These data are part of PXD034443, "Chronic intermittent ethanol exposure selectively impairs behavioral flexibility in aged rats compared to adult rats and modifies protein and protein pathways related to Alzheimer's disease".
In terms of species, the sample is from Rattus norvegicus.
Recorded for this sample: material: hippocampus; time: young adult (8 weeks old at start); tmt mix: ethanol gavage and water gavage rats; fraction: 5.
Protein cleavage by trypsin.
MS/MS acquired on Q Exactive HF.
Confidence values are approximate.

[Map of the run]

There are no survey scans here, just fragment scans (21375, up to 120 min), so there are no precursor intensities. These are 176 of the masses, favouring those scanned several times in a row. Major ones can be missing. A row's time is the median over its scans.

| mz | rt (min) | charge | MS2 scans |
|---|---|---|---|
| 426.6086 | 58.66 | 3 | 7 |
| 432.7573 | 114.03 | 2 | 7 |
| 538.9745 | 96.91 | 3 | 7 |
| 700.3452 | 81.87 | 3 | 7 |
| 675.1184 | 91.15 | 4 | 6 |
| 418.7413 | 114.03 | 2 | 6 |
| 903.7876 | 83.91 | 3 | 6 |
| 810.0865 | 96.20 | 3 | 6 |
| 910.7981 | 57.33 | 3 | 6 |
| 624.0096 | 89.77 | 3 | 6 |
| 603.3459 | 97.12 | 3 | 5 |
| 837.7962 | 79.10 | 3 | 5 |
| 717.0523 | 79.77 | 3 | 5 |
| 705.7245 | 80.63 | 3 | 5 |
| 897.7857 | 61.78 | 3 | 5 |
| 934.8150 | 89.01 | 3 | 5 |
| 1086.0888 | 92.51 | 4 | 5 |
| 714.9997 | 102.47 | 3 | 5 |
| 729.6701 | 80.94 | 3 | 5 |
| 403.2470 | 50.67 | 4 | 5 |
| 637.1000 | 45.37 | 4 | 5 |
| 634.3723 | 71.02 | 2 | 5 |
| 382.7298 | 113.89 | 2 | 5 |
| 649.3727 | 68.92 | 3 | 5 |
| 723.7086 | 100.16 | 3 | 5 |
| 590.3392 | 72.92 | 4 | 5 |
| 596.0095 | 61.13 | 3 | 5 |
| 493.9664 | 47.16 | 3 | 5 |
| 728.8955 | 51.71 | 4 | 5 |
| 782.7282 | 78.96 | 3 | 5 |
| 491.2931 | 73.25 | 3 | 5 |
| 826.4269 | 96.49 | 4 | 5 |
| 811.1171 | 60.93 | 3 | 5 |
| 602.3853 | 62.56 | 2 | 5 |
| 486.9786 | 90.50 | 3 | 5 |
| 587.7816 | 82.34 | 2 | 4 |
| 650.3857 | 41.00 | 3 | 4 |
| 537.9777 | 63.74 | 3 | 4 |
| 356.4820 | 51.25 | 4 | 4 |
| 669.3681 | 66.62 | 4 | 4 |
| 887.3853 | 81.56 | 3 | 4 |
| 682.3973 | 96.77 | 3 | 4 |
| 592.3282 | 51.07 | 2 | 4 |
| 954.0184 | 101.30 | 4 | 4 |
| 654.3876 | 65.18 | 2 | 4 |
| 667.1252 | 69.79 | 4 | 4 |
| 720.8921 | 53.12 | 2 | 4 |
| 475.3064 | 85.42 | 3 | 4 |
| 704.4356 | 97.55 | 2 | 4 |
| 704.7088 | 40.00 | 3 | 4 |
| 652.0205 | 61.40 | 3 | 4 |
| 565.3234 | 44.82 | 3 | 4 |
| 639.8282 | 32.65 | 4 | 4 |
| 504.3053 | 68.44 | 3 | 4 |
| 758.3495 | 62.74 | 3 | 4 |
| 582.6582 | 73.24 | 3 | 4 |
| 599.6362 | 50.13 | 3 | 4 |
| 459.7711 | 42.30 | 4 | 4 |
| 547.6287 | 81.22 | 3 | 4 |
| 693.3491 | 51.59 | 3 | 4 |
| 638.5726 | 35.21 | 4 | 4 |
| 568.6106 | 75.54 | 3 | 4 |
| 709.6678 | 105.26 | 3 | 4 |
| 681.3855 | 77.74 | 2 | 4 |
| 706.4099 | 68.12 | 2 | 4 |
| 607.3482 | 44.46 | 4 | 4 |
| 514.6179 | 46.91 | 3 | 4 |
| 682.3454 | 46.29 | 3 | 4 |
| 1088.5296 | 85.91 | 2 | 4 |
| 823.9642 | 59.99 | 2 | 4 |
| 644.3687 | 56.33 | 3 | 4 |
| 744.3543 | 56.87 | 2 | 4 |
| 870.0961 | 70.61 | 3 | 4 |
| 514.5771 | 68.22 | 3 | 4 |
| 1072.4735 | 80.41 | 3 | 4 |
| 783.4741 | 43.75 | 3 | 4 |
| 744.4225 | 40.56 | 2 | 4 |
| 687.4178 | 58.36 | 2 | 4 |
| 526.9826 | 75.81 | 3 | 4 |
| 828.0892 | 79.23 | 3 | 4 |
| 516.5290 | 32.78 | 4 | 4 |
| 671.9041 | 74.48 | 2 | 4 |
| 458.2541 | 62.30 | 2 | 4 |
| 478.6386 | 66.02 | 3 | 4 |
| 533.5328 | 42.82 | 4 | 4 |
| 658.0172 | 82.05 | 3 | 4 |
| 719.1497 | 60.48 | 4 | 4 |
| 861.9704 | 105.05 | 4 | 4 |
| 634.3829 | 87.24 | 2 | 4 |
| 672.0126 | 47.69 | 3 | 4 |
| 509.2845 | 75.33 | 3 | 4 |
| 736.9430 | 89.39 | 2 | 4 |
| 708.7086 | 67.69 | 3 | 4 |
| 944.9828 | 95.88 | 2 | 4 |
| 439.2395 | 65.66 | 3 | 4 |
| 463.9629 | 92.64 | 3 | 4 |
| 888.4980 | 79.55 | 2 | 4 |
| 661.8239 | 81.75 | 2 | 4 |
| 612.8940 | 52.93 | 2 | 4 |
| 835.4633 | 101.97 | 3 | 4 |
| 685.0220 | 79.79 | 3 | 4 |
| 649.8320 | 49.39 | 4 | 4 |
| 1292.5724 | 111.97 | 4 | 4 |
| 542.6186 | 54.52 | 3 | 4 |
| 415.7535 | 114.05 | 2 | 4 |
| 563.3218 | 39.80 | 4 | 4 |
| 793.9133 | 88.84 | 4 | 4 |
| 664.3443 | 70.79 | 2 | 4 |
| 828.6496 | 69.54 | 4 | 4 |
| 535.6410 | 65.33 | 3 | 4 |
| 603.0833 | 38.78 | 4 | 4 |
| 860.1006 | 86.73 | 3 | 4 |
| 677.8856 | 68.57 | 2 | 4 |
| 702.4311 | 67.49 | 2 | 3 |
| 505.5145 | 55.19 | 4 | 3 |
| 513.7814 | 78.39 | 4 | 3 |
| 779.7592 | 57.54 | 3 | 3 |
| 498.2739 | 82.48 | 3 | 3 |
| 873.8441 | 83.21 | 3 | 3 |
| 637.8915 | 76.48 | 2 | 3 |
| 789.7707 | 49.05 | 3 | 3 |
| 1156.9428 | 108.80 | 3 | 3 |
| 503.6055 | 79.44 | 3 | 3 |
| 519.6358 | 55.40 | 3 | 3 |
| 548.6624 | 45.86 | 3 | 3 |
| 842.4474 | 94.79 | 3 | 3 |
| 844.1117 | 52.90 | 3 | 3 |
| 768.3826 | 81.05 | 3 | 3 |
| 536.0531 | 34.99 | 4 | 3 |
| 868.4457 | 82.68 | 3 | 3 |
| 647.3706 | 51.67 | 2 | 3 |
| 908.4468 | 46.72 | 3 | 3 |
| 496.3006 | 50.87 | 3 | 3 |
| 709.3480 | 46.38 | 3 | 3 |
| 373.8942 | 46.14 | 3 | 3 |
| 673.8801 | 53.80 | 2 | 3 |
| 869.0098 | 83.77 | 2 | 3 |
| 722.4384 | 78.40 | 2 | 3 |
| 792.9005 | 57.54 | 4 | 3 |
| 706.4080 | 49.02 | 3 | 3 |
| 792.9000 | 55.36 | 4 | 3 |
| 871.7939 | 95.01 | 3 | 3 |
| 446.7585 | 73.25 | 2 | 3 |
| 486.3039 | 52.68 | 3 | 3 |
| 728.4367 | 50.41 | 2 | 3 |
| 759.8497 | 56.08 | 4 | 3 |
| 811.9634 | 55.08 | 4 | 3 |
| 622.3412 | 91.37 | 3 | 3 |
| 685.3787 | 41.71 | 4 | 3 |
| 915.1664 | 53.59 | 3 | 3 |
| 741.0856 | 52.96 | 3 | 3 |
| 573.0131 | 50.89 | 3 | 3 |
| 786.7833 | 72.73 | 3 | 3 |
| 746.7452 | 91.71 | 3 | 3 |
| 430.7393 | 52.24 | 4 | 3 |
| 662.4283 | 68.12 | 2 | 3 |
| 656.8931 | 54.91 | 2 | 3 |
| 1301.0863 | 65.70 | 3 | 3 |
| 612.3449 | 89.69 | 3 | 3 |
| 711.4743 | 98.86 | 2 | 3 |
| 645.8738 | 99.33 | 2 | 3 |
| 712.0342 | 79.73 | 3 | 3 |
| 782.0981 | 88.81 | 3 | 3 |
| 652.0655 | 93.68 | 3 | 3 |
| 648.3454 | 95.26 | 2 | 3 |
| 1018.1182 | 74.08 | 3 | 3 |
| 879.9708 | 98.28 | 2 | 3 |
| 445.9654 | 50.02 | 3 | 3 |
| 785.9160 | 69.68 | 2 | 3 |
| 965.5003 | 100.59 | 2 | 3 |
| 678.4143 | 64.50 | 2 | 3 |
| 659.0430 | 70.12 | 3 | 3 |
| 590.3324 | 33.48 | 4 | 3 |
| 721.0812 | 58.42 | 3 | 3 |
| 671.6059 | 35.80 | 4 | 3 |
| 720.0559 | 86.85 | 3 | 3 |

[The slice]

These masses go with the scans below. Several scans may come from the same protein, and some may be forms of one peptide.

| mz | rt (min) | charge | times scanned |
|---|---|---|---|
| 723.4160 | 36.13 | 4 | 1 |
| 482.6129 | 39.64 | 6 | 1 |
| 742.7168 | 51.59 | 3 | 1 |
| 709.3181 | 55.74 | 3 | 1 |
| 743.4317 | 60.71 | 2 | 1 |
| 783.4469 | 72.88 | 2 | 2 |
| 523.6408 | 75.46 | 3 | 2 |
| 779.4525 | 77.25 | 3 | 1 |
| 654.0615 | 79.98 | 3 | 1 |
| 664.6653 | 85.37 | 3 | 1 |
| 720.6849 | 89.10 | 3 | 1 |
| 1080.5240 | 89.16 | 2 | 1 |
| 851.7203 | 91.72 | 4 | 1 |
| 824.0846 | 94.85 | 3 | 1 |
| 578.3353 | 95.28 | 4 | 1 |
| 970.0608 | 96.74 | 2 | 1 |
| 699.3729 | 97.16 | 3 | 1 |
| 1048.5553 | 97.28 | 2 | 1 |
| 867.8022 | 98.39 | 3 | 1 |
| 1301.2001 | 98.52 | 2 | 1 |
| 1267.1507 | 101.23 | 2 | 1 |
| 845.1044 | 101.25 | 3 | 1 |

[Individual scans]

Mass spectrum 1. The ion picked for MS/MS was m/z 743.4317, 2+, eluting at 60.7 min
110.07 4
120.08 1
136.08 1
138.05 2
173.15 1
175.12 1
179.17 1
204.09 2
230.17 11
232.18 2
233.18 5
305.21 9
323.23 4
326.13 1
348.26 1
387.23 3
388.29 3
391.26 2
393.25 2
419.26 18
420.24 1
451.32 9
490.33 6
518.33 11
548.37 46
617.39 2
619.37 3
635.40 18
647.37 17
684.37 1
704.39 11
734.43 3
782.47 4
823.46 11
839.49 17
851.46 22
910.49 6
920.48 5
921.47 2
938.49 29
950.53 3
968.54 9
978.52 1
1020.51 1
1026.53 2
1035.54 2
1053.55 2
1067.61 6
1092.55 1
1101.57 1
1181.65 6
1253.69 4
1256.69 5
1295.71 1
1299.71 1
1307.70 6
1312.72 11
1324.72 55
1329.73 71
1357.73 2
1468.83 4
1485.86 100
Peak labels: 451.32 y1 +K(+304.21), 548.37 y2 +P, 635.40 y3 +S, 782.47 y4 +F, 839.49 y5 +G, 968.54 y6 +E, 1067.61 y7 +V, 419.26 b1 +(+304.21)-N, 518.33 b2 +V, 647.37 b3 +E, 704.39 b4 +G, 851.46 b5 +F, 938.49 b6 +S, 1035.54 b7 +P, 617.39 y3-H2O, 950.53 y6-H2O, 920.48 b6-H2O, 921.47 b6-NH3, 391.26 a1, 490.33 a2, 619.37 a3, 823.46 a5, 910.49 a6, 734.43 precursor-H2O^2+, 1485.86 precursor, 120.08 imm. F, 305.21 tag ion
Top candidate: (+304.21)-NVEGFSPK(+304.21), 99%
From: CCA tRNA nucleotidyltransferase 1, mitochondrial (Trnt1, Q4VBH2)

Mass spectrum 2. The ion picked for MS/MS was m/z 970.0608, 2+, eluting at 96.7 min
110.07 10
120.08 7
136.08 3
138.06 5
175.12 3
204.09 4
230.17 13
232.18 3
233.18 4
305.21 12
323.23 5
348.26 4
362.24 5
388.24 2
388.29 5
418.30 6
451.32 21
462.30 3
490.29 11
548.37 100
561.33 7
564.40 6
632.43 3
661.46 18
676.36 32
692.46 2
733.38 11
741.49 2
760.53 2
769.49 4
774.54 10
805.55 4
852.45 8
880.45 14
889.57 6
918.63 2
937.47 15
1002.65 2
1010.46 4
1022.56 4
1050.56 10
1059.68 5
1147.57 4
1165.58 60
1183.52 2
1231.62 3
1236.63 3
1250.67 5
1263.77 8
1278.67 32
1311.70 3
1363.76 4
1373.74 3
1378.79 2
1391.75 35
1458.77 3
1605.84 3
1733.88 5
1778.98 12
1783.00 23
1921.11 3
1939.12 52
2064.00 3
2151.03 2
Peak labels: 451.32 y1 +K(+304.21), 548.37 y2 +P, 661.46 y3 +L, 774.54 y4 +I, 889.57 y5 +D, 1002.65 y6 +L, 1059.68 y7 +G, 1263.77 y9 +GF, 1378.79 y10 +D, 362.24 b1 +(+304.21)-G, 490.29 b2 +Q, 561.33 b3 +A, 676.36 b4 +D, 733.38 b5 +G, 880.45 b6 +F, 937.47 b7 +G, 1050.56 b8 +L, 1165.58 b9 +D, 1278.67 b10 +I, 1391.75 b11 +L, 1147.57 b9-H2O, 1373.74 b11-H2O, 462.30 a2, 852.45 a6, 1022.56 a8, 1250.67 a10, 1363.76 a11, 1939.12 precursor, 120.08 imm. F, 305.21 tag ion
Top candidate: (+304.21)-GQADGFGLDILPK(+304.21), 99%
From: Formin 2 (Fmn2, A0A8I6AUE2)

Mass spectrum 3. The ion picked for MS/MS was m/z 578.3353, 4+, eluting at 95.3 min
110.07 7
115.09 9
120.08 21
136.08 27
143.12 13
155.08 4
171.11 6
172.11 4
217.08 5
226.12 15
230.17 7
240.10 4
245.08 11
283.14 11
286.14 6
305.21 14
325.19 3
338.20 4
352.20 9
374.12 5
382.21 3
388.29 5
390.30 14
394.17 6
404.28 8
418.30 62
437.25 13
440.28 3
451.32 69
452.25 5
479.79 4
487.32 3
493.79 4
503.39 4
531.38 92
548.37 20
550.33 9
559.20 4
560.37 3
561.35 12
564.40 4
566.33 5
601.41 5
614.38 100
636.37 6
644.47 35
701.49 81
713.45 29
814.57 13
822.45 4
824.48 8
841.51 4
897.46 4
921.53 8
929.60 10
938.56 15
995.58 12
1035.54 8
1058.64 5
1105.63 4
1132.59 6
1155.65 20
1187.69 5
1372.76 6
Peak labels: 451.32 y1 +K(+304.21), 614.38 y2 +Y, 713.45 y3 +V, 841.51 y4 +Q, 938.56 y5 +P, 995.58 y6 +G, 418.30 b1 +(+304.21)-I, 531.38 b2 +L, 644.47 b3 +I, 701.49 b4 +G, 814.57 b5 +I, 929.60 b6 +D, 1058.64 b7 +E, 1187.69 b8 +E, 1372.76 b10 +QG, 824.48 y4-NH3, 390.30 a1, 503.39 a2, 143.12 int(IG-CO), 155.08 int(GP), 171.11 int(IG), 217.08 int(DE-CO), 226.12 int(PQ), 245.08 int(DE), 283.14 int(QGP), 286.14 int(GID), 325.19 int(PQV), 374.12 int(DEE), 382.21 int(GPQV), 136.08 imm. Y, 305.21 tag ion
Top candidate: (+304.21)-ILIGIDEEQGPQVYK(+304.21), 99%
From: Proteasome subunit alpha type-6 (Psma6, P60901)

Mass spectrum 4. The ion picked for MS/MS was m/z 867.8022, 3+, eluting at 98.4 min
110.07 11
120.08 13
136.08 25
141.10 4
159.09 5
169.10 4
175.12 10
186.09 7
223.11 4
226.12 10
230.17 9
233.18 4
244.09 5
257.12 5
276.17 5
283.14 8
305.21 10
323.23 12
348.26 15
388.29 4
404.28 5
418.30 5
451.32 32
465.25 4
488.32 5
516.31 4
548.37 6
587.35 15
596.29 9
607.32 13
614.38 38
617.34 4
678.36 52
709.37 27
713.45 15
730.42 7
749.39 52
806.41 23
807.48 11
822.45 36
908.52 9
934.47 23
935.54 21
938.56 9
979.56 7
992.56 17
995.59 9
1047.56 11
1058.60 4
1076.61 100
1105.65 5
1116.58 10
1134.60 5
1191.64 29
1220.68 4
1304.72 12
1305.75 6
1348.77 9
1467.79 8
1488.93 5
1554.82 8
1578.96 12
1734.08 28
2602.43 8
Relative to scan 3, this peptide measures about 291.07 Da heavier. Recurring here: scan 3's y1, y2, y3, y5 and y6. Moved by the same mass: that scan's b1 to 709.37 (b3 here), b2 to 822.45 (b4 here), b3 to 935.54 (b5 here), b4 to 992.56 (b6 here), b5 to 1105.65 (b7 here).
Peak labels: 451.32 y1 +K(+304.21), 614.38 y2 +Y, 713.45 y3 +V, 938.56 y5 +PQ, 995.59 y6 +G, 465.25 b1 +(+304.21)-C(+57.02), 596.29 b2 +M, 709.37 b3 +I, 822.45 b4 +L, 935.54 b5 +I, 992.56 b6 +G, 1105.65 b7 +I, 1220.68 b8 +D, 283.14 int(QGP), 136.08 imm. Y, 305.21 tag ion
Top candidate: (+304.21)-C(+57.02)MILIGIDEEQGPQVYK(+304.21), 99%
From: Proteasome subunit alpha type-6 (Psma6, P60901)
Apparently also in the isolation window: (+304.21)-AAC(+57.02)AAGQLSYLDPATGYVVLTR, 3+, precursor 867.79. Ions: 175.12 y1, 276.17 y2, 488.32 y4, 607.32 b3, 678.36 b4, 749.39 b5, 806.41 b6, 807.48 y7, 908.52 y8, 934.47 b7, 979.56 y9, 1047.56 b8, 1076.61 y10, 1134.60 b9, 1191.64 y11, 1304.72 y12, 1467.79 y13, 1554.82 y14

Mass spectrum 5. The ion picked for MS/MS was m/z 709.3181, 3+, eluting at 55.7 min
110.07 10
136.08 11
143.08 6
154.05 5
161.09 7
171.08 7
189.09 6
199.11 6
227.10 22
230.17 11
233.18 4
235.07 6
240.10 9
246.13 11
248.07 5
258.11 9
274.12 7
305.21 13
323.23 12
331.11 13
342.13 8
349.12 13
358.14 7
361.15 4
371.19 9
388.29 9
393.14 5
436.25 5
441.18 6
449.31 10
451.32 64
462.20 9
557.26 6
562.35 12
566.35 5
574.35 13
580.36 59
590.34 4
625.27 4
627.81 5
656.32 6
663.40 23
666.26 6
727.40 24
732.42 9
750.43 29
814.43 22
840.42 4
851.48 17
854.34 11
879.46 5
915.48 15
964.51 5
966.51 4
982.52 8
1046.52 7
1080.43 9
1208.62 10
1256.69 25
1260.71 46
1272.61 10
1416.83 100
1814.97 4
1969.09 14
Peak labels: 451.32 y1 +K(+304.21), 580.36 y2 +E, 727.40 y3 +M(+15.99), 814.43 y4 +S, 915.48 y5 +T, 1046.52 y6 +M, 1272.61 y8 +PE, 189.09 b2 +TS, 349.12 b3 +C(+57.02), 462.20 b4 +L, 625.27 b5 +Y, 854.34 b7 +ND, 1080.43 b9 +PE, 562.35 y2-H2O, 663.40 y3-CH4SO, 750.43 y4-CH4SO, 851.48 y5-CH4SO, 982.52 y6-CH4SO, 1208.62 y8-CH4SO, 627.81 y8-H2O^2+, 171.08 b2-H2O, 331.11 b3-H2O, 161.09 a2, 342.13 int(DPE), 358.14 int(PEM), 361.15 int(SC(+57.02)L), 393.14 int(YND), 136.08 imm. Y, 305.21 tag ion
Top candidate: TSC(+57.02)LYNDPEMTSM(+15.99)EK(+304.21), 99%
From: Protein prune homolog 2 (Prune2, Q5BJR4)

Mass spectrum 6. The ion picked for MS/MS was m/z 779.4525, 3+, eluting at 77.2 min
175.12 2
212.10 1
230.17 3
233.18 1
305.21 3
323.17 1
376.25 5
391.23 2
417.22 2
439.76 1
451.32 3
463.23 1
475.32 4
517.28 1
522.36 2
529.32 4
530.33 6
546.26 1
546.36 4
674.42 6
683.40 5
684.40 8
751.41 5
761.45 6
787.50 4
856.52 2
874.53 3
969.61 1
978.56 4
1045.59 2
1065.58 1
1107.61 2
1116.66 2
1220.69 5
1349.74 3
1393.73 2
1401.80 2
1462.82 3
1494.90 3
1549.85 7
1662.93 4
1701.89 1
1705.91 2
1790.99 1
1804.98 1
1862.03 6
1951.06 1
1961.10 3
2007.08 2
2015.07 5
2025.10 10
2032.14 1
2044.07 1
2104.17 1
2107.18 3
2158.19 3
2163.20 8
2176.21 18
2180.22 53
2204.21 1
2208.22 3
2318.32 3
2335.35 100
Peak labels: 175.12 y1 +R, 417.22 y3 +QN, 546.26 y4 +E, 978.56 y5 +K(+304.21), 1107.61 y6 +E, 1220.69 y7 +L, 1349.74 y8 +E, 1462.82 y9 +L, 1549.85 y10 +S, 1662.93 y11 +L, 1790.99 y12 +Q, 1862.03 y13 +A, 1961.10 y14 +V, 376.25 b1 +(+304.21)-A, 475.32 b2 +V, 546.36 b3 +A, 674.42 b4 +Q, 787.50 b5 +L, 874.53 b6 +S, 1116.66 b8 +LE, 856.52 b6-H2O, 969.61 b7-H2O, 305.21 tag ion
Top candidate: (+304.21)-AVAQLSLELEK(+304.21)EQNR, 99%
From: Coiled-coil domain-containing protein 127 (Ccdc127, Q6PEB9)

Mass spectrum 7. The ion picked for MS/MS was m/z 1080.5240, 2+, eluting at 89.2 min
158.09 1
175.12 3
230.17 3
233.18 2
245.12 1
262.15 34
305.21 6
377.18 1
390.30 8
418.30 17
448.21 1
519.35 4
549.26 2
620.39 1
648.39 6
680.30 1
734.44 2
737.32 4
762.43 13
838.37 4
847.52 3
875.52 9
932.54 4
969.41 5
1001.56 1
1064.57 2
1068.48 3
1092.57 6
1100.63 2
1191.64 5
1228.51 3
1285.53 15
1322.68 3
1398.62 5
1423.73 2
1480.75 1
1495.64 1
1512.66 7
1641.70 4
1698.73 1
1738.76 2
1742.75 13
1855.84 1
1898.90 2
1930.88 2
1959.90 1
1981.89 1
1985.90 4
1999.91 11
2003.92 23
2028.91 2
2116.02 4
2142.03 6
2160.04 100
Peak labels: 175.12 y1 +R, 262.15 y2 +S, 377.18 y3 +D, 448.21 y4 +A, 549.26 y5 +T, 680.30 y6 +M, 737.32 y7 +G, 838.37 y8 +T, 969.41 y9 +M, 1068.48 y10 +V, 1228.51 y11 +C(+57.02), 1285.53 y12 +G, 1398.62 y13 +I, 1512.66 y14 +N, 1641.70 y15 +E, 1742.75 y16 +T, 418.30 b1 +(+304.21)-I, 519.35 b2 +T, 648.39 b3 +E, 762.43 b4 +N, 875.52 b5 +I, 932.54 b6 +G, 1092.57 b7 +C(+57.02), 1191.64 b8 +V, 1322.68 b9 +M, 1423.73 b10 +T, 1480.75 b11 +G, 1898.90 b15, 158.09 y1-NH3, 245.12 y2-NH3, 1495.64 y14-NH3, 390.30 a1, 620.39 a3, 734.44 a4, 847.52 a5, 1064.57 a7, 2160.04 precursor, 305.21 tag ion
Top candidate: (+304.21)-ITENIGC(+57.02)VMTGMTADSR, 99%
From: Proteasome subunit alpha type-6 (Psma6, P60901)

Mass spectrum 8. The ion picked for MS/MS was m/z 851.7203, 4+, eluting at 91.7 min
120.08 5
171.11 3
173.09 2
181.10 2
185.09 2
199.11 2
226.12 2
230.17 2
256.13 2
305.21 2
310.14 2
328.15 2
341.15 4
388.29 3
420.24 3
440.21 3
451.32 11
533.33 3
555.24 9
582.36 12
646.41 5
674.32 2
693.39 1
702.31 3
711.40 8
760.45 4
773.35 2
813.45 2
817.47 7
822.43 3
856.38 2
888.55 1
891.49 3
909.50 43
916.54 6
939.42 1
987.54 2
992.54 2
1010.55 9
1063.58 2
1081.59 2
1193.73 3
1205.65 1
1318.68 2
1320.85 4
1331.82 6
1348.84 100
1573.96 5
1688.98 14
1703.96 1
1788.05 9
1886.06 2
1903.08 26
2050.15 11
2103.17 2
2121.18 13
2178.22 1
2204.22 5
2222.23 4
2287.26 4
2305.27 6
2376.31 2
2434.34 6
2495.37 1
Peak labels: 451.32 y1 +K(+304.21), 582.36 y2 +M, 711.40 y3 +E, 909.50 y5 +PT, 1010.55 y6 +T, 1081.59 y7 +A, 420.24 b1 +(+304.21)-D, 533.33 b2 +L, 646.41 b3 +L, 760.45 b4 +N, 817.47 b5 +G, 916.54 b6 +V, 1348.84 b7 +K(+304.21), 1573.96 b9 +PQ, 1688.98 b10 +D, 1788.05 b11 +V, 1903.08 b12 +D, 2050.15 b13 +F, 2121.18 b14 +A, 2222.23 b15 +T, 2495.37 b18 +TAT, 693.39 y3-H2O, 891.49 y5-H2O, 992.54 y6-H2O, 1063.58 y7-H2O, 1331.82 b7-NH3, 1886.06 b12-NH3, 2103.17 b14-H2O, 2204.22 b15-H2O, 2305.27 b16-H2O, 2376.31 b17-H2O, 888.55 a6, 1320.85 a7, 171.11 int(TP-CO), 173.09 int(AT), 181.10 int(TP-H2O), 199.11 int(TP), 226.12 int(PQ), 310.14 int(PTE-H2O), 328.15 int(PTE), 341.15 int(PQD), 440.21 int(PQDV), 555.24 int(PQDVD), 702.31 int(PQDVDF), 120.08 imm. F, 305.21 tag ion
Top candidate: (+304.21)-DLLNGVK(+304.21)PQDVDFATTATPTEMK(+304.21), 99%
From: CCA tRNA nucleotidyltransferase 1, mitochondrial (Trnt1, Q4VBH2)

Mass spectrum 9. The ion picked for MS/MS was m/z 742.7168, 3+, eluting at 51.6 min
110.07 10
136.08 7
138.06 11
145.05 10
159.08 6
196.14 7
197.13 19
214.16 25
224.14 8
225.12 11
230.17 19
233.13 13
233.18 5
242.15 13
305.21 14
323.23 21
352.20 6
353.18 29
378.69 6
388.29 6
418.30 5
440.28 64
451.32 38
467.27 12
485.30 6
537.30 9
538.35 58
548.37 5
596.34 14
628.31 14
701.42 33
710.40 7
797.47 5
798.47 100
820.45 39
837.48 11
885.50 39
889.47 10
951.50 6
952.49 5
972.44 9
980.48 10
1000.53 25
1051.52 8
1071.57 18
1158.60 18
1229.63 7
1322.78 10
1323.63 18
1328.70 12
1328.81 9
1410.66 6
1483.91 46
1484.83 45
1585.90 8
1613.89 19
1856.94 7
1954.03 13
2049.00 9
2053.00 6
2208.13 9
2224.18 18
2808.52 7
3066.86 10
Peak labels: 451.32 y1 +K(+304.21), 538.35 y2 +S, 701.42 y3 +Y, 798.47 y4 +P, 885.50 y5 +S, 1000.53 y6 +D, 1071.57 y7 +A, 1158.60 y8 +S, 1229.63 y9 +A, 837.48 b4, 820.45 b4-NH3, 980.48 b5-NH3, 1051.52 b6-NH3, 1323.63 b9-H2O, 1410.66 b10-H2O, 159.08 int(AS), 214.16 int(LQ-CO), 242.15 int(LQ), 136.08 imm. Y, 305.21 tag ion
Top candidate: (+304.21)-QLQYC(+57.02)ASADSPYSK(+304.21), 99%
From: Catenin delta 2 (Ctnnd2, F1M787)

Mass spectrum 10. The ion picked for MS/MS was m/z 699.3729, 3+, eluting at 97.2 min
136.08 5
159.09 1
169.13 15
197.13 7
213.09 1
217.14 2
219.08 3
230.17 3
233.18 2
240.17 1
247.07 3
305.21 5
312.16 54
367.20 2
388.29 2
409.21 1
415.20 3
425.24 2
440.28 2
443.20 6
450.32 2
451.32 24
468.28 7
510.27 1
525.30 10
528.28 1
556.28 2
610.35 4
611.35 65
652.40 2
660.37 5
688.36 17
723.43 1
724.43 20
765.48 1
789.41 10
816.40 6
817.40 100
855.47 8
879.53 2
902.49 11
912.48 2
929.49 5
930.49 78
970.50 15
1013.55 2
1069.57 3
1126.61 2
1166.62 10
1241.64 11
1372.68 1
Peak labels: 451.32 y1 +K(+304.21), 611.35 y2 +C(+57.02), 724.43 y3 +L, 855.47 y4 +M, 970.50 y5 +D, 1069.57 y6 +V, 1166.62 y7 +P, 468.28 b1 +(+304.21)-Y, 525.30 b2 +G, 688.36 b3 +Y, 817.40 b4 +E, 930.49 b5 +I, 1126.61 b7 +PV, 1241.64 b8 +D, 1372.68 b9 +M, 912.48 b5-H2O, 440.28 a1, 660.37 a3, 789.41 a4, 902.49 a5, 169.13 int(PV-CO), 197.13 int(PV), 219.08 int(DM-CO), 247.07 int(DM), 312.16 int(PVD), 425.24 int(IPVD), 443.20 int(PVDM), 556.28 int(PVDML), 136.08 imm. Y, 305.21 tag ion
Top candidate: (+304.21)-YGYEIPVDMLC(+57.02)K(+304.21), 99%
From: Proteasome subunit alpha type-6 (Psma6, P60901)

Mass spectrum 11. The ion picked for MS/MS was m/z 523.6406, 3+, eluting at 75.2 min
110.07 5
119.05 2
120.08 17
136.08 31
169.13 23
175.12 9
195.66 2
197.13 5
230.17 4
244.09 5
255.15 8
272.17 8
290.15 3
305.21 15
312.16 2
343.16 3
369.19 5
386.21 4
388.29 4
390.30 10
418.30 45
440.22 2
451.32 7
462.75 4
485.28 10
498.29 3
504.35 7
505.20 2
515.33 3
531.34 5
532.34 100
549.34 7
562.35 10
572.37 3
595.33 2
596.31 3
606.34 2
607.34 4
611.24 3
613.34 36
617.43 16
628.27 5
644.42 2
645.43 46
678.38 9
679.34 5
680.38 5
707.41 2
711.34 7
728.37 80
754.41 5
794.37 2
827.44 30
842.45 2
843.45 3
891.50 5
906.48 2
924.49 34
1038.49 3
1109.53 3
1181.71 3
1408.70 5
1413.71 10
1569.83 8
Peak labels: 175.12 y1 +R, 272.17 y2 +P, 386.21 y3 +N, 485.28 y4 +V, 613.34 y5 +Q, 728.37 y6 +N(+0.98), 827.44 y7 +V, 924.49 y8 +P, 462.75 y8^2+, 418.30 b1 +(+304.21)-L, 532.34 b2 +N, 645.43 b3 +I, 255.15 y2-NH3, 369.19 y3-NH3, 596.31 y5-NH3, 711.34 y6-NH3, 390.30 a1, 504.35 a2, 617.43 a3, 169.13 int(PV-CO), 197.13 int(PV), 244.09 int(N(+0.98)Q), 312.16 int(PVN(+0.98)), 343.16 int(VN(+0.98)Q), 440.22 int(PVN(+0.98)Q), 305.21 tag ion
Top candidate: (+304.21)-LNIPVN(+0.98)QVNPR, 99%
From: Sodium/potassium-transporting ATPase subunit alpha-1 (Atp1a1, P06685)

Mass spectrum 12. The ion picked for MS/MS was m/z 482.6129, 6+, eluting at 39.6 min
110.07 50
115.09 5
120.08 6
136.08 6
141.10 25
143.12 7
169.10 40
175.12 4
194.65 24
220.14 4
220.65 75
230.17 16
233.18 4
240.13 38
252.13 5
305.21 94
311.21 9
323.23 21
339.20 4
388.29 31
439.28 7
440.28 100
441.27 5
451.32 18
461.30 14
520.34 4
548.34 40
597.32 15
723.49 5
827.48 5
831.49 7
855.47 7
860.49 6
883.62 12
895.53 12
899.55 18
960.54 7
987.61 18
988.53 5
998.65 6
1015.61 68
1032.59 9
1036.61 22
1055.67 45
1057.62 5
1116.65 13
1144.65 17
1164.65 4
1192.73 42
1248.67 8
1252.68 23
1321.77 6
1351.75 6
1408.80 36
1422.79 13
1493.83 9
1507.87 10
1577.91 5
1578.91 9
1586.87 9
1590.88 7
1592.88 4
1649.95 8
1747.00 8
Peak labels: 451.32 y1 +K(+304.21), 883.62 y2 +K(+304.21), 998.65 y3 +D, 1055.67 y4 +G, 1192.73 y5 +H, 1321.77 y6 +E, 441.27 y6^3+, 1408.80 y7 +S, 1507.87 y8 +V, 1578.91 y9 +A, 1649.95 y10 +A, 1747.00 y11 +P, 1015.61 b3 +(+304.21)-DK(+304.21)Y, 1144.65 b4 +E, 987.61 a3, 1116.65 a4, 240.13 int(PAA), 339.20 int(PAAV), 110.07 imm. H, 136.08 imm. Y, 305.21 tag ion
Top candidate: (+304.21)-DK(+304.21)YEPAAVSEHGDK(+304.21)K(+304.21), 99%
From: Sodium/potassium-transporting ATPase subunit alpha-1 (Atp1a1, P06685)

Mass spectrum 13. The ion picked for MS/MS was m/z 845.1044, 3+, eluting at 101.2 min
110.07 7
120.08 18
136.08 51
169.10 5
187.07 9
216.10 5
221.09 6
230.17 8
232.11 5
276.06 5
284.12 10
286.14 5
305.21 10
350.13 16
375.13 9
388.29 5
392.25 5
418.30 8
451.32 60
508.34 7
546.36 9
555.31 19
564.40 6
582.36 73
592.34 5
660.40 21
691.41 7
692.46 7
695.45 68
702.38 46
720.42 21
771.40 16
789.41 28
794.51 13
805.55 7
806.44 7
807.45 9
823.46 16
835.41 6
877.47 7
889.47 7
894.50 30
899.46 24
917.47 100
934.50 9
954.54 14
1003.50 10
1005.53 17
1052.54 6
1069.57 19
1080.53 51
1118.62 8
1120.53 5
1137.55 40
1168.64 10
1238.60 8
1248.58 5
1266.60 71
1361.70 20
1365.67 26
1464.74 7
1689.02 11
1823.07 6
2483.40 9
Peak labels: 451.32 y1 +K(+304.21), 582.36 y2 +M, 695.45 y3 +I, 794.51 y4 +V, 954.54 y5 +C(+57.02), 1069.57 y6 +D, 1168.64 y7 +V, 392.25 b1 +(+304.21)-S, 555.31 b2 +Y, 702.38 b3 +F, 789.41 b4 +S, 917.47 b5 +Q, 1080.53 b6 +Y, 1137.55 b7 +G, 1266.60 b8 +E, 1365.67 b9 +V, 1464.74 b10 +V, 1052.54 y6-NH3, 771.40 b4-H2O, 899.46 b5-H2O, 1120.53 b7-NH3, 1248.58 b8-H2O, 889.47 a5, 1238.60 a8, 187.07 int(GE), 216.10 int(SQ), 221.09 int(YG), 276.06 int(DC(+57.02)), 286.14 int(GEV), 350.13 int(YGE), 375.13 int(VDC(+57.02)), 120.08 imm. F, 136.08 imm. Y, 305.21 tag ion
Top candidate: (+304.21)-SYFSQYGEVVDC(+57.02)VIMK(+304.21), 99%
From: DAZ associated protein 1 (Dazap1, A0A8I6ANV1)

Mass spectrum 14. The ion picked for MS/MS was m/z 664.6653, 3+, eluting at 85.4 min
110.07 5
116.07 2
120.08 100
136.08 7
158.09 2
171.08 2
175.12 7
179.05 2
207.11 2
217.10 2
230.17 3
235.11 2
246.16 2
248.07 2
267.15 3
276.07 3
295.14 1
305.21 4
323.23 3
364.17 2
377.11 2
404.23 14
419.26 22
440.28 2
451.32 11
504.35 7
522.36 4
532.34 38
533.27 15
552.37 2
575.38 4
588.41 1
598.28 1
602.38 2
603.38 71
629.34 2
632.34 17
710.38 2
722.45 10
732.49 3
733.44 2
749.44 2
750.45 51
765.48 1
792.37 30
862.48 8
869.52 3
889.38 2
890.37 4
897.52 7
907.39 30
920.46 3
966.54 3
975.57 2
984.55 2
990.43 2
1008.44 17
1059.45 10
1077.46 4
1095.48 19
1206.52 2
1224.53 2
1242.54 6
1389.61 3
Peak labels: 175.12 y1 +R, 246.16 y2 +A, 404.23 y4 +GT, 533.27 y5 +E, 632.34 y6 +V, 792.37 y7 +C(+57.02), 907.39 y8 +N(+0.98), 1008.44 y9 +T, 1095.48 y10 +S, 1242.54 y11 +F, 1389.61 y12 +F, 419.26 b1 +(+304.21)-N, 532.34 b2 +I, 603.38 b3 +A, 750.45 b4 +F, 897.52 b5 +F, 984.55 b6 +S, 158.09 y1-NH3, 889.38 y8-H2O, 890.37 y8-NH3, 990.43 y9-H2O, 1077.46 y10-H2O, 1224.53 y11-H2O, 966.54 b6-H2O, 504.35 a2, 575.38 a3, 722.45 a4, 869.52 a5, 207.11 int(FS-CO), 217.10 int(FS-H2O), 235.11 int(FS), 248.07 int(N(+0.98)C(+57.02)-CO), 267.15 int(FF-CO), 276.07 int(N(+0.98)C(+57.02)), 295.14 int(FF), 377.11 int(TN(+0.98)C(+57.02)), 120.08 imm. F, 305.21 tag ion
Top candidate: (+304.21)-NIAFFSTN(+0.98)C(+57.02)VEGTAR, 99%
From: Sodium/potassium-transporting ATPase subunit alpha-1 (Atp1a1, P06685)

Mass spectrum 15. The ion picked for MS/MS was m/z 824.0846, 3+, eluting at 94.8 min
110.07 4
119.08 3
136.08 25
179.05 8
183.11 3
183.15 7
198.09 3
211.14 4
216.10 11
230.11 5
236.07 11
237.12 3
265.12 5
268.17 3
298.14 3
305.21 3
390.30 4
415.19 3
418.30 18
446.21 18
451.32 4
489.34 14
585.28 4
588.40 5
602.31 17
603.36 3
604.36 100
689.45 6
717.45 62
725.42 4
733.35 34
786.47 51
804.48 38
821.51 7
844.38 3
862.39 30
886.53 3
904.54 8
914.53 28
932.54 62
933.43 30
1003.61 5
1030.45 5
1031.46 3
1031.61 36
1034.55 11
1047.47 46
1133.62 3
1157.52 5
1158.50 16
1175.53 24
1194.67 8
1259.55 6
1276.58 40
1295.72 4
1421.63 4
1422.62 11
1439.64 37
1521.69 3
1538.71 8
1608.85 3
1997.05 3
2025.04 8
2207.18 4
Peak labels: 179.05 y1 +C(+57.02), 236.07 y2 +G, 446.21 y4 +PL, 602.31 y5 +R, 733.35 y6 +M, 862.39 y7 +E, 933.43 y8 +A, 1047.47 y9 +N, 1175.53 y10 +Q, 1276.58 y11 +T, 1439.64 y12 +Y, 1538.71 y13 +V, 418.30 b1 +(+304.21)-I, 489.34 b2 +A, 604.36 b3 +D, 717.45 b4 +I, 804.48 b5 +S, 932.54 b6 +Q, 1031.61 b7 +V, 1194.67 b8 +Y, 1295.72 b9 +T, 1608.85 b12 +QNA, 2025.04 b15 +EMR, 585.28 y5-NH3, 844.38 y7-H2O, 1030.45 y9-NH3, 1157.52 y10-H2O, 1158.50 y10-NH3, 1259.55 y11-NH3, 1421.63 y12-H2O, 1422.62 y12-NH3, 1521.69 y13-NH3, 786.47 b5-H2O, 914.53 b6-H2O, 390.30 a1, 689.45 a4, 904.54 a6, 1003.61 a7, 1997.05 a15, 183.15 int(PL-CO), 198.09 int(SQ-H2O), 211.14 int(PL), 216.10 int(SQ), 230.11 int(TQ), 237.12 int(YT-CO), 265.12 int(YT), 268.17 int(PLG), 415.19 int(TQNA), 136.08 imm. Y, 305.21 tag ion
Top candidate: (+304.21)-IADISQVYTQNAEMRPLGC(+57.02), 99%
From: Proteasome subunit alpha type-6 (Psma6, P60901)

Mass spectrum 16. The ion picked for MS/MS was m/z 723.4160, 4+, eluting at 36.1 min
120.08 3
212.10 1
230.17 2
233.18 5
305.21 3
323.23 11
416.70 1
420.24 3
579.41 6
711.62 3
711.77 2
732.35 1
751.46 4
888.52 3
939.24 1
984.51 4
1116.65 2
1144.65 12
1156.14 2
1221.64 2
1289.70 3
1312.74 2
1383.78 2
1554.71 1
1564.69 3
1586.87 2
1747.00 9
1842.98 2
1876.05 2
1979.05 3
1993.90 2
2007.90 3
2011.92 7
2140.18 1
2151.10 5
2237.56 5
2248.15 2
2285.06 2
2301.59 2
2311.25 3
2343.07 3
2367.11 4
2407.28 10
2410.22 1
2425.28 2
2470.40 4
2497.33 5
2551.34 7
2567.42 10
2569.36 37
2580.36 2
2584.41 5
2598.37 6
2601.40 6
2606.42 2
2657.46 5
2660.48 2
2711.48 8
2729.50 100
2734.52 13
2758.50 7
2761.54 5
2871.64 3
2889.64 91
Peak labels: 1747.00 y11, 1876.05 y12 +E, 420.24 b1 +(+304.21)-D, 1144.65 b4 +K(+304.21)YE, 1312.74 b6 +PA, 1383.78 b7 +A, 1116.65 a4, 305.21 tag ion
Top candidate: (+304.21)-DK(+304.21)YEPAAVSEHGDK(+304.21)K(+304.21), 90%
From: Sodium/potassium-transporting ATPase subunit alpha-1 (Atp1a1, P06685)

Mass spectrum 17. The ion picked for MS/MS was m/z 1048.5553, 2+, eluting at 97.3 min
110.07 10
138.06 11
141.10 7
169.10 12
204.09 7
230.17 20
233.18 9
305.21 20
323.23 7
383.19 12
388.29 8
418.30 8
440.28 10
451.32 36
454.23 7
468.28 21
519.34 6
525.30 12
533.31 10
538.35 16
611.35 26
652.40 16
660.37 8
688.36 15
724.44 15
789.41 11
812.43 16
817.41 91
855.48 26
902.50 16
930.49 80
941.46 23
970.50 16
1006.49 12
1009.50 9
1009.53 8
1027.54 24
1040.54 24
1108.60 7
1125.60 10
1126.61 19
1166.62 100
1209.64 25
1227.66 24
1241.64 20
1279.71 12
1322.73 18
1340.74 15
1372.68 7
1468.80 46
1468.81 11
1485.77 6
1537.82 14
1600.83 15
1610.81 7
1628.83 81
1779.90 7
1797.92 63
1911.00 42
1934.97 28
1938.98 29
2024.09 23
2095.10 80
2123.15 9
The same neutral mass as scan 10, in a different charge state and at about the same time. Recurring here: scan 10's b8, b9, y1, y2, y3, y4, y5 and y7.
Peak labels: 451.32 y1 +K(+304.21), 611.35 y2 +C(+57.02), 724.44 y3 +L, 855.48 y4 +M, 970.50 y5 +D, 1166.62 y7 +PV, 1279.71 y8 +I, 1628.83 y11 +GYE, 468.28 b1 +(+304.21)-Y, 525.30 b2 +G, 688.36 b3 +Y, 817.41 b4 +E, 930.49 b5 +I, 1027.54 b6 +P, 1126.61 b7 +V, 1241.64 b8 +D, 1372.68 b9 +M, 1485.77 b10 +L, 1009.53 b6-H2O, 1108.60 b7-H2O, 440.28 a1, 660.37 a3, 789.41 a4, 902.50 a5, 305.21 tag ion
Top candidate: (+304.21)-YGYEIPVDMLC(+57.02)K(+304.21), 99%
From: Proteasome subunit alpha type-6 (Psma6, P60901)

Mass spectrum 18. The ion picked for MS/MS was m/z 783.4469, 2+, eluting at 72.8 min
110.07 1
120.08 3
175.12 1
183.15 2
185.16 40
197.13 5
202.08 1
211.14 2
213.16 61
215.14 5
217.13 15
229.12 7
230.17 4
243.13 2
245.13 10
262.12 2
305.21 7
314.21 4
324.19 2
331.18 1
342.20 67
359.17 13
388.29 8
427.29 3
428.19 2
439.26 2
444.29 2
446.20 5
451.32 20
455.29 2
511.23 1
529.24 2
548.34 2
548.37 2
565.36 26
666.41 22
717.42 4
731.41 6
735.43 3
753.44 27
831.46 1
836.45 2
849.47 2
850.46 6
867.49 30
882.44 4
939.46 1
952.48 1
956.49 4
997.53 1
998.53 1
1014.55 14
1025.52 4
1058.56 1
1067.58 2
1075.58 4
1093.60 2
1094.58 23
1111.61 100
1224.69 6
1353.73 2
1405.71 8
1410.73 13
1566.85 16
Peak labels: 451.32 y1 +K(+304.21), 565.36 y2 +N, 666.41 y3 +T, 753.44 y4 +S, 867.49 y5 +N, 1014.55 y6 +F, 1111.61 y7 +P, 1224.69 y8 +I, 1353.73 y9 +E, 213.16 b2 +IV, 342.20 b3 +E, 455.29 b4 +I, 548.34 y2-NH3, 735.43 y4-H2O, 849.47 y5-H2O, 850.46 y5-NH3, 997.53 y6-NH3, 1093.60 y7-H2O, 1094.58 y7-NH3, 324.19 b3-H2O, 185.16 a2, 314.21 a3, 427.29 a4, 183.15 int(IP-CO), 202.08 int(NS), 211.14 int(IP), 215.14 int(EI-CO), 217.13 int(PF-CO), 229.12 int(VE), 243.13 int(EI), 245.13 int(PF), 262.12 int(FN), 359.17 int(PFN), 439.26 int(VEIP), 446.20 int(PFNS), 120.08 imm. F, 305.21 tag ion, 998.53 y6-NH3 isotope
Top candidate: IVEIPFNSTNK(+304.21), 99%
From: Sodium/potassium-transporting ATPase subunit alpha-1 (Atp1a1, P06685)

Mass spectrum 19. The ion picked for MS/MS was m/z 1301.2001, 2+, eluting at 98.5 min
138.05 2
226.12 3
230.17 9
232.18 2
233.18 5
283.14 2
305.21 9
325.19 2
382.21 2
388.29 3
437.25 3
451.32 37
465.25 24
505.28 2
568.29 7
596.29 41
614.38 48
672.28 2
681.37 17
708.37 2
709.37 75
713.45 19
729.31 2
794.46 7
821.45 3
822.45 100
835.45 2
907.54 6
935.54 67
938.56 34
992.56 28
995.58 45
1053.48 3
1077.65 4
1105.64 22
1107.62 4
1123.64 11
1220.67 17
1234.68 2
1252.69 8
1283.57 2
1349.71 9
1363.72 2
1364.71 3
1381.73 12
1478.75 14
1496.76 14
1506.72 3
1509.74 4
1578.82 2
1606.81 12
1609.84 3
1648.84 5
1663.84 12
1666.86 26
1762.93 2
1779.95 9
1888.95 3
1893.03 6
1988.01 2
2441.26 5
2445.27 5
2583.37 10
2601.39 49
The same neutral mass as scan 4, in a different charge state and at about the same time. The peaks in common include that scan's b6, b7, b8, y1, y2, y3, y5 and y6.
Peak labels: 451.32 y1 +K(+304.21), 614.38 y2 +Y, 713.45 y3 +V, 938.56 y5 +PQ, 995.58 y6 +G, 1123.64 y7 +Q, 1252.69 y8 +E, 1381.73 y9 +E, 1496.76 y10 +D, 1609.84 y11 +I, 1666.86 y12 +G, 1779.95 y13 +I, 1893.03 y14 +L, 465.25 b1 +(+304.21)-C(+57.02), 596.29 b2 +M, 709.37 b3 +I, 822.45 b4 +L, 935.54 b5 +I, 992.56 b6 +G, 1105.64 b7 +I, 1220.67 b8 +D, 1349.71 b9 +E, 1478.75 b10 +E, 1606.81 b11 +Q, 1663.84 b12 +G, 1888.95 b14 +PQ, 1988.01 b15 +V, 1234.68 y8-H2O, 1363.72 y9-H2O, 1364.71 y9-NH3, 1648.84 y12-H2O, 1762.93 y13-NH3, 437.25 a1, 568.29 a2, 681.37 a3, 794.46 a4, 907.54 a5, 1077.65 a7, 1578.82 a11, 2601.39 precursor, 226.12 int(PQ), 283.14 int(QGP), 325.19 int(PQV), 382.21 int(GPQV), 305.21 tag ion
Top candidate: (+304.21)-C(+57.02)MILIGIDEEQGPQVYK(+304.21), 99%
From: Proteasome subunit alpha type-6 (Psma6, P60901)

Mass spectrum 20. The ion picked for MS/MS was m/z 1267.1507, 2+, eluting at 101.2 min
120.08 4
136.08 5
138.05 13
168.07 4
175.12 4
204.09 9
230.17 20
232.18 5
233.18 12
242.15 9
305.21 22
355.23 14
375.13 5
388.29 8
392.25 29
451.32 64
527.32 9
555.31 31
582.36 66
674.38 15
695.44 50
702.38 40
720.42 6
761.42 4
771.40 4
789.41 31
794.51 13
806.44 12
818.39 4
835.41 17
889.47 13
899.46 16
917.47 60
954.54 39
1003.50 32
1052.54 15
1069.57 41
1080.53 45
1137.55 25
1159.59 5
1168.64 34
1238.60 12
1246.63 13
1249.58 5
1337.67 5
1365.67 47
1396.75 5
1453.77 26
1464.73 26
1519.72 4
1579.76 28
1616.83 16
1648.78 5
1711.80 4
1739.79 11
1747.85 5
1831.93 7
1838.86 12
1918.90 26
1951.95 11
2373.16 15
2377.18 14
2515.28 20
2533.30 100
The same neutral mass as scan 13, in a different charge state and at about the same time. Shared peaks include scan 13's b10, y1, y2, y3, y4, y5, y6 and y7.
Peak labels: 451.32 y1 +K(+304.21), 582.36 y2 +M, 695.44 y3 +I, 794.51 y4 +V, 954.54 y5 +C(+57.02), 1069.57 y6 +D, 1168.64 y7 +V, 1396.75 y9 +EV, 1453.77 y10 +G, 1616.83 y11 +Y, 1831.93 y13 +SQ, 392.25 b1 +(+304.21)-S, 555.31 b2 +Y, 702.38 b3 +F, 789.41 b4 +S, 917.47 b5 +Q, 1080.53 b6 +Y, 1137.55 b7 +G, 1365.67 b9 +EV, 1464.73 b10 +V, 1579.76 b11 +D, 1739.79 b12 +C(+57.02), 1838.86 b13 +V, 1951.95 b14 +I, 1052.54 y6-NH3, 771.40 b4-H2O, 899.46 b5-H2O, 527.32 a2, 674.38 a3, 761.42 a4, 889.47 a5, 1337.67 a9, 1711.80 a12, 2533.30 precursor, 375.13 int(VDC(+57.02)), 120.08 imm. F, 136.08 imm. Y, 305.21 tag ion
Top candidate: (+304.21)-SYFSQYGEVVDC(+57.02)VIMK(+304.21), 99%
From: DAZ associated protein 1 (Dazap1, A0A8I6ANV1)

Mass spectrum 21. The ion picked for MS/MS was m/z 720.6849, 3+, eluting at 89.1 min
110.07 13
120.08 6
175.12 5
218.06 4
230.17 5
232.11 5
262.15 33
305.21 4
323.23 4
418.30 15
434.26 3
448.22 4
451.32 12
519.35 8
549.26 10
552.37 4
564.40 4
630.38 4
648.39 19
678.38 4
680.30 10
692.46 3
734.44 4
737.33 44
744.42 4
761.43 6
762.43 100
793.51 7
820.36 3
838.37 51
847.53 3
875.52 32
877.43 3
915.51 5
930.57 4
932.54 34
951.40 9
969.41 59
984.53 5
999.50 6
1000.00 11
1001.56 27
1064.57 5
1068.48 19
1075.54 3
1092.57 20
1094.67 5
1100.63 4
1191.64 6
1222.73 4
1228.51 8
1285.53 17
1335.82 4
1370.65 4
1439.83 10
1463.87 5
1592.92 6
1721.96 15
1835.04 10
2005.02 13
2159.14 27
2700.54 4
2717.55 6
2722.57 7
Same neutral mass as scan 7, in a different charge state and at about the same time. The peaks in common include that scan's y5, y6, y7, y8, y9, y10, y11 and y12.
Peak labels: 175.12 y1 +R, 262.15 y2 +S, 448.22 y4 +AD, 549.26 y5 +T, 680.30 y6 +M, 737.33 y7 +G, 838.37 y8 +T, 969.41 y9 +M, 1068.48 y10 +V, 1228.51 y11 +C(+57.02), 1285.53 y12 +G, 418.30 b1 +(+304.21)-I, 519.35 b2 +T, 648.39 b3 +E, 762.43 b4 +N, 875.52 b5 +I, 932.54 b6 +G, 1092.57 b7 +C(+57.02), 1191.64 b8 +V, 820.36 y8-H2O, 951.40 y9-H2O, 630.38 b3-H2O, 744.42 b4-H2O, 915.51 b6-NH3, 1075.54 b7-NH3, 734.44 a4, 1064.57 a7, 218.06 int(GC(+57.02)), 305.21 tag ion
Top candidate: (+304.21)-ITENIGC(+57.02)VMTGMTADSR, 99%
From: Proteasome subunit alpha type-6 (Psma6, P60901)

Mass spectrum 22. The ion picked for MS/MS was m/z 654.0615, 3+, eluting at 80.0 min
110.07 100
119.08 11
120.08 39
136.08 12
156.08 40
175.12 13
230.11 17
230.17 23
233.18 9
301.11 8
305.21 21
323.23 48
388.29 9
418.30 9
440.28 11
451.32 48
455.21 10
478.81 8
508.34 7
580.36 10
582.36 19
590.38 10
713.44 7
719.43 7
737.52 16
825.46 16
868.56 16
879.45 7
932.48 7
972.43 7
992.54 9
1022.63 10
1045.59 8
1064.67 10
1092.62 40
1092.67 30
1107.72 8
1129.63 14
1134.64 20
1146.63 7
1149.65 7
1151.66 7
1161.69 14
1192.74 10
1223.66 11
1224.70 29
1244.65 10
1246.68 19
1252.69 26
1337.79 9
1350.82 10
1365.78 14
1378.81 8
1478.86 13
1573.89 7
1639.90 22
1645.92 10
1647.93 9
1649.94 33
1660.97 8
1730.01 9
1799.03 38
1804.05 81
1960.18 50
Peak labels: 451.32 y1 +K(+304.21), 582.36 y2 +M, 825.46 y4 +GW, 1092.62 y7 +PGL, 1223.66 y8 +M, 737.52 b1 +(+304.21)-K(+304.21), 868.56 b2 +M, 1022.63 b4 +PG, 1192.74 b6 +LG, 1378.81 b7 +W, 1350.82 a7, 1960.18 precursor, 305.21 tag ion
Top candidate: (+304.21)-K(+304.21)MPGLGWMK(+304.21), 99%
From: Protein prune homolog 2 (Prune2, Q5BJR4)

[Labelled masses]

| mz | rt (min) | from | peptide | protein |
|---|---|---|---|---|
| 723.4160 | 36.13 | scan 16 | (+304.21)-DK(+304.21)YEPAAVSEHGDK(+304.21)K(+304.21) | Atp1a1 |
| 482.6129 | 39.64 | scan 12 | (+304.21)-DK(+304.21)YEPAAVSEHGDK(+304.21)K(+304.21) | Atp1a1 |
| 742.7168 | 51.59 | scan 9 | (+304.21)-QLQYC(+57.02)ASADSPYSK(+304.21) | Ctnnd2 |
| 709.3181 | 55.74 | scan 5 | TSC(+57.02)LYNDPEMTSM(+15.99)EK(+304.21) | Prune2 |
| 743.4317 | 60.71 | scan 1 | (+304.21)-NVEGFSPK(+304.21) | Trnt1 |
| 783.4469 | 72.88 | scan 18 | IVEIPFNSTNK(+304.21) | Atp1a1 |
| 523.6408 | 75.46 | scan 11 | (+304.21)-LNIPVN(+0.98)QVNPR | Atp1a1 |
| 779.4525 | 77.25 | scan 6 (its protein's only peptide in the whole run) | (+304.21)-AVAQLSLELEK(+304.21)EQNR | Ccdc127 (rests on one peptide) |
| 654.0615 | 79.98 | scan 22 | (+304.21)-K(+304.21)MPGLGWMK(+304.21) | Prune2 |
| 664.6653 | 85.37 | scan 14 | (+304.21)-NIAFFSTN(+0.98)C(+57.02)VEGTAR | Atp1a1 |
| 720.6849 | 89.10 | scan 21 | (+304.21)-ITENIGC(+57.02)VMTGMTADSR | Psma6 |
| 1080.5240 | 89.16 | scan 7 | (+304.21)-ITENIGC(+57.02)VMTGMTADSR | Psma6 |
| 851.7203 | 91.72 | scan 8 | (+304.21)-DLLNGVK(+304.21)PQDVDFATTATPTEMK(+304.21) | Trnt1 |
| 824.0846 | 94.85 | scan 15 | (+304.21)-IADISQVYTQNAEMRPLGC(+57.02) | Psma6 |
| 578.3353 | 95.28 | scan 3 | (+304.21)-ILIGIDEEQGPQVYK(+304.21) | Psma6 |
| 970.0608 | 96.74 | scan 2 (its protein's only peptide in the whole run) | (+304.21)-GQADGFGLDILPK(+304.21) | Fmn2 (rests on one peptide) |
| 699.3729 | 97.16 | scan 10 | (+304.21)-YGYEIPVDMLC(+57.02)K(+304.21) | Psma6 |
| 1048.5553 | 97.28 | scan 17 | (+304.21)-YGYEIPVDMLC(+57.02)K(+304.21) | Psma6 |
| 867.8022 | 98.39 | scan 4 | (+304.21)-C(+57.02)MILIGIDEEQGPQVYK(+304.21) | Psma6 |
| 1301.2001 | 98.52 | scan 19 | (+304.21)-C(+57.02)MILIGIDEEQGPQVYK(+304.21) | Psma6 |
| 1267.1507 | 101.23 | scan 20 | (+304.21)-SYFSQYGEVVDC(+57.02)VIMK(+304.21) | Dazap1 |
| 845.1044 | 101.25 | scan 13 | (+304.21)-SYFSQYGEVVDC(+57.02)VIMK(+304.21) | Dazap1 |

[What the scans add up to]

- Scans 1 and 8: 2 peptides of CCA tRNA nucleotidyltransferase 1, mitochondrial (Trnt1, Q4VBH2). These scans cover residues 68-90 and 284-291 of its 434 residues.
- Scans 3, 4, 7, 10, 15, 17, 19 and 21: 5 peptides of Proteasome subunit alpha type-6 (Psma6, P60901). These scans cover residues 72-88, 105-116 and 118-153 of its 246 residues.
- Scans 5 and 22: 2 peptides of Protein prune homolog 2 (Prune2, Q5BJR4). These scans cover residues 206-214 and 298-312 of its 322 residues.
- Scans 11, 12, 14, 16 and 18: 4 peptides of Sodium/potassium-transporting ATPase subunit alpha-1 (Atp1a1, P06685). These scans cover residues 8-22, 241-255, 477-487 and 648-658 of its 1023 residues.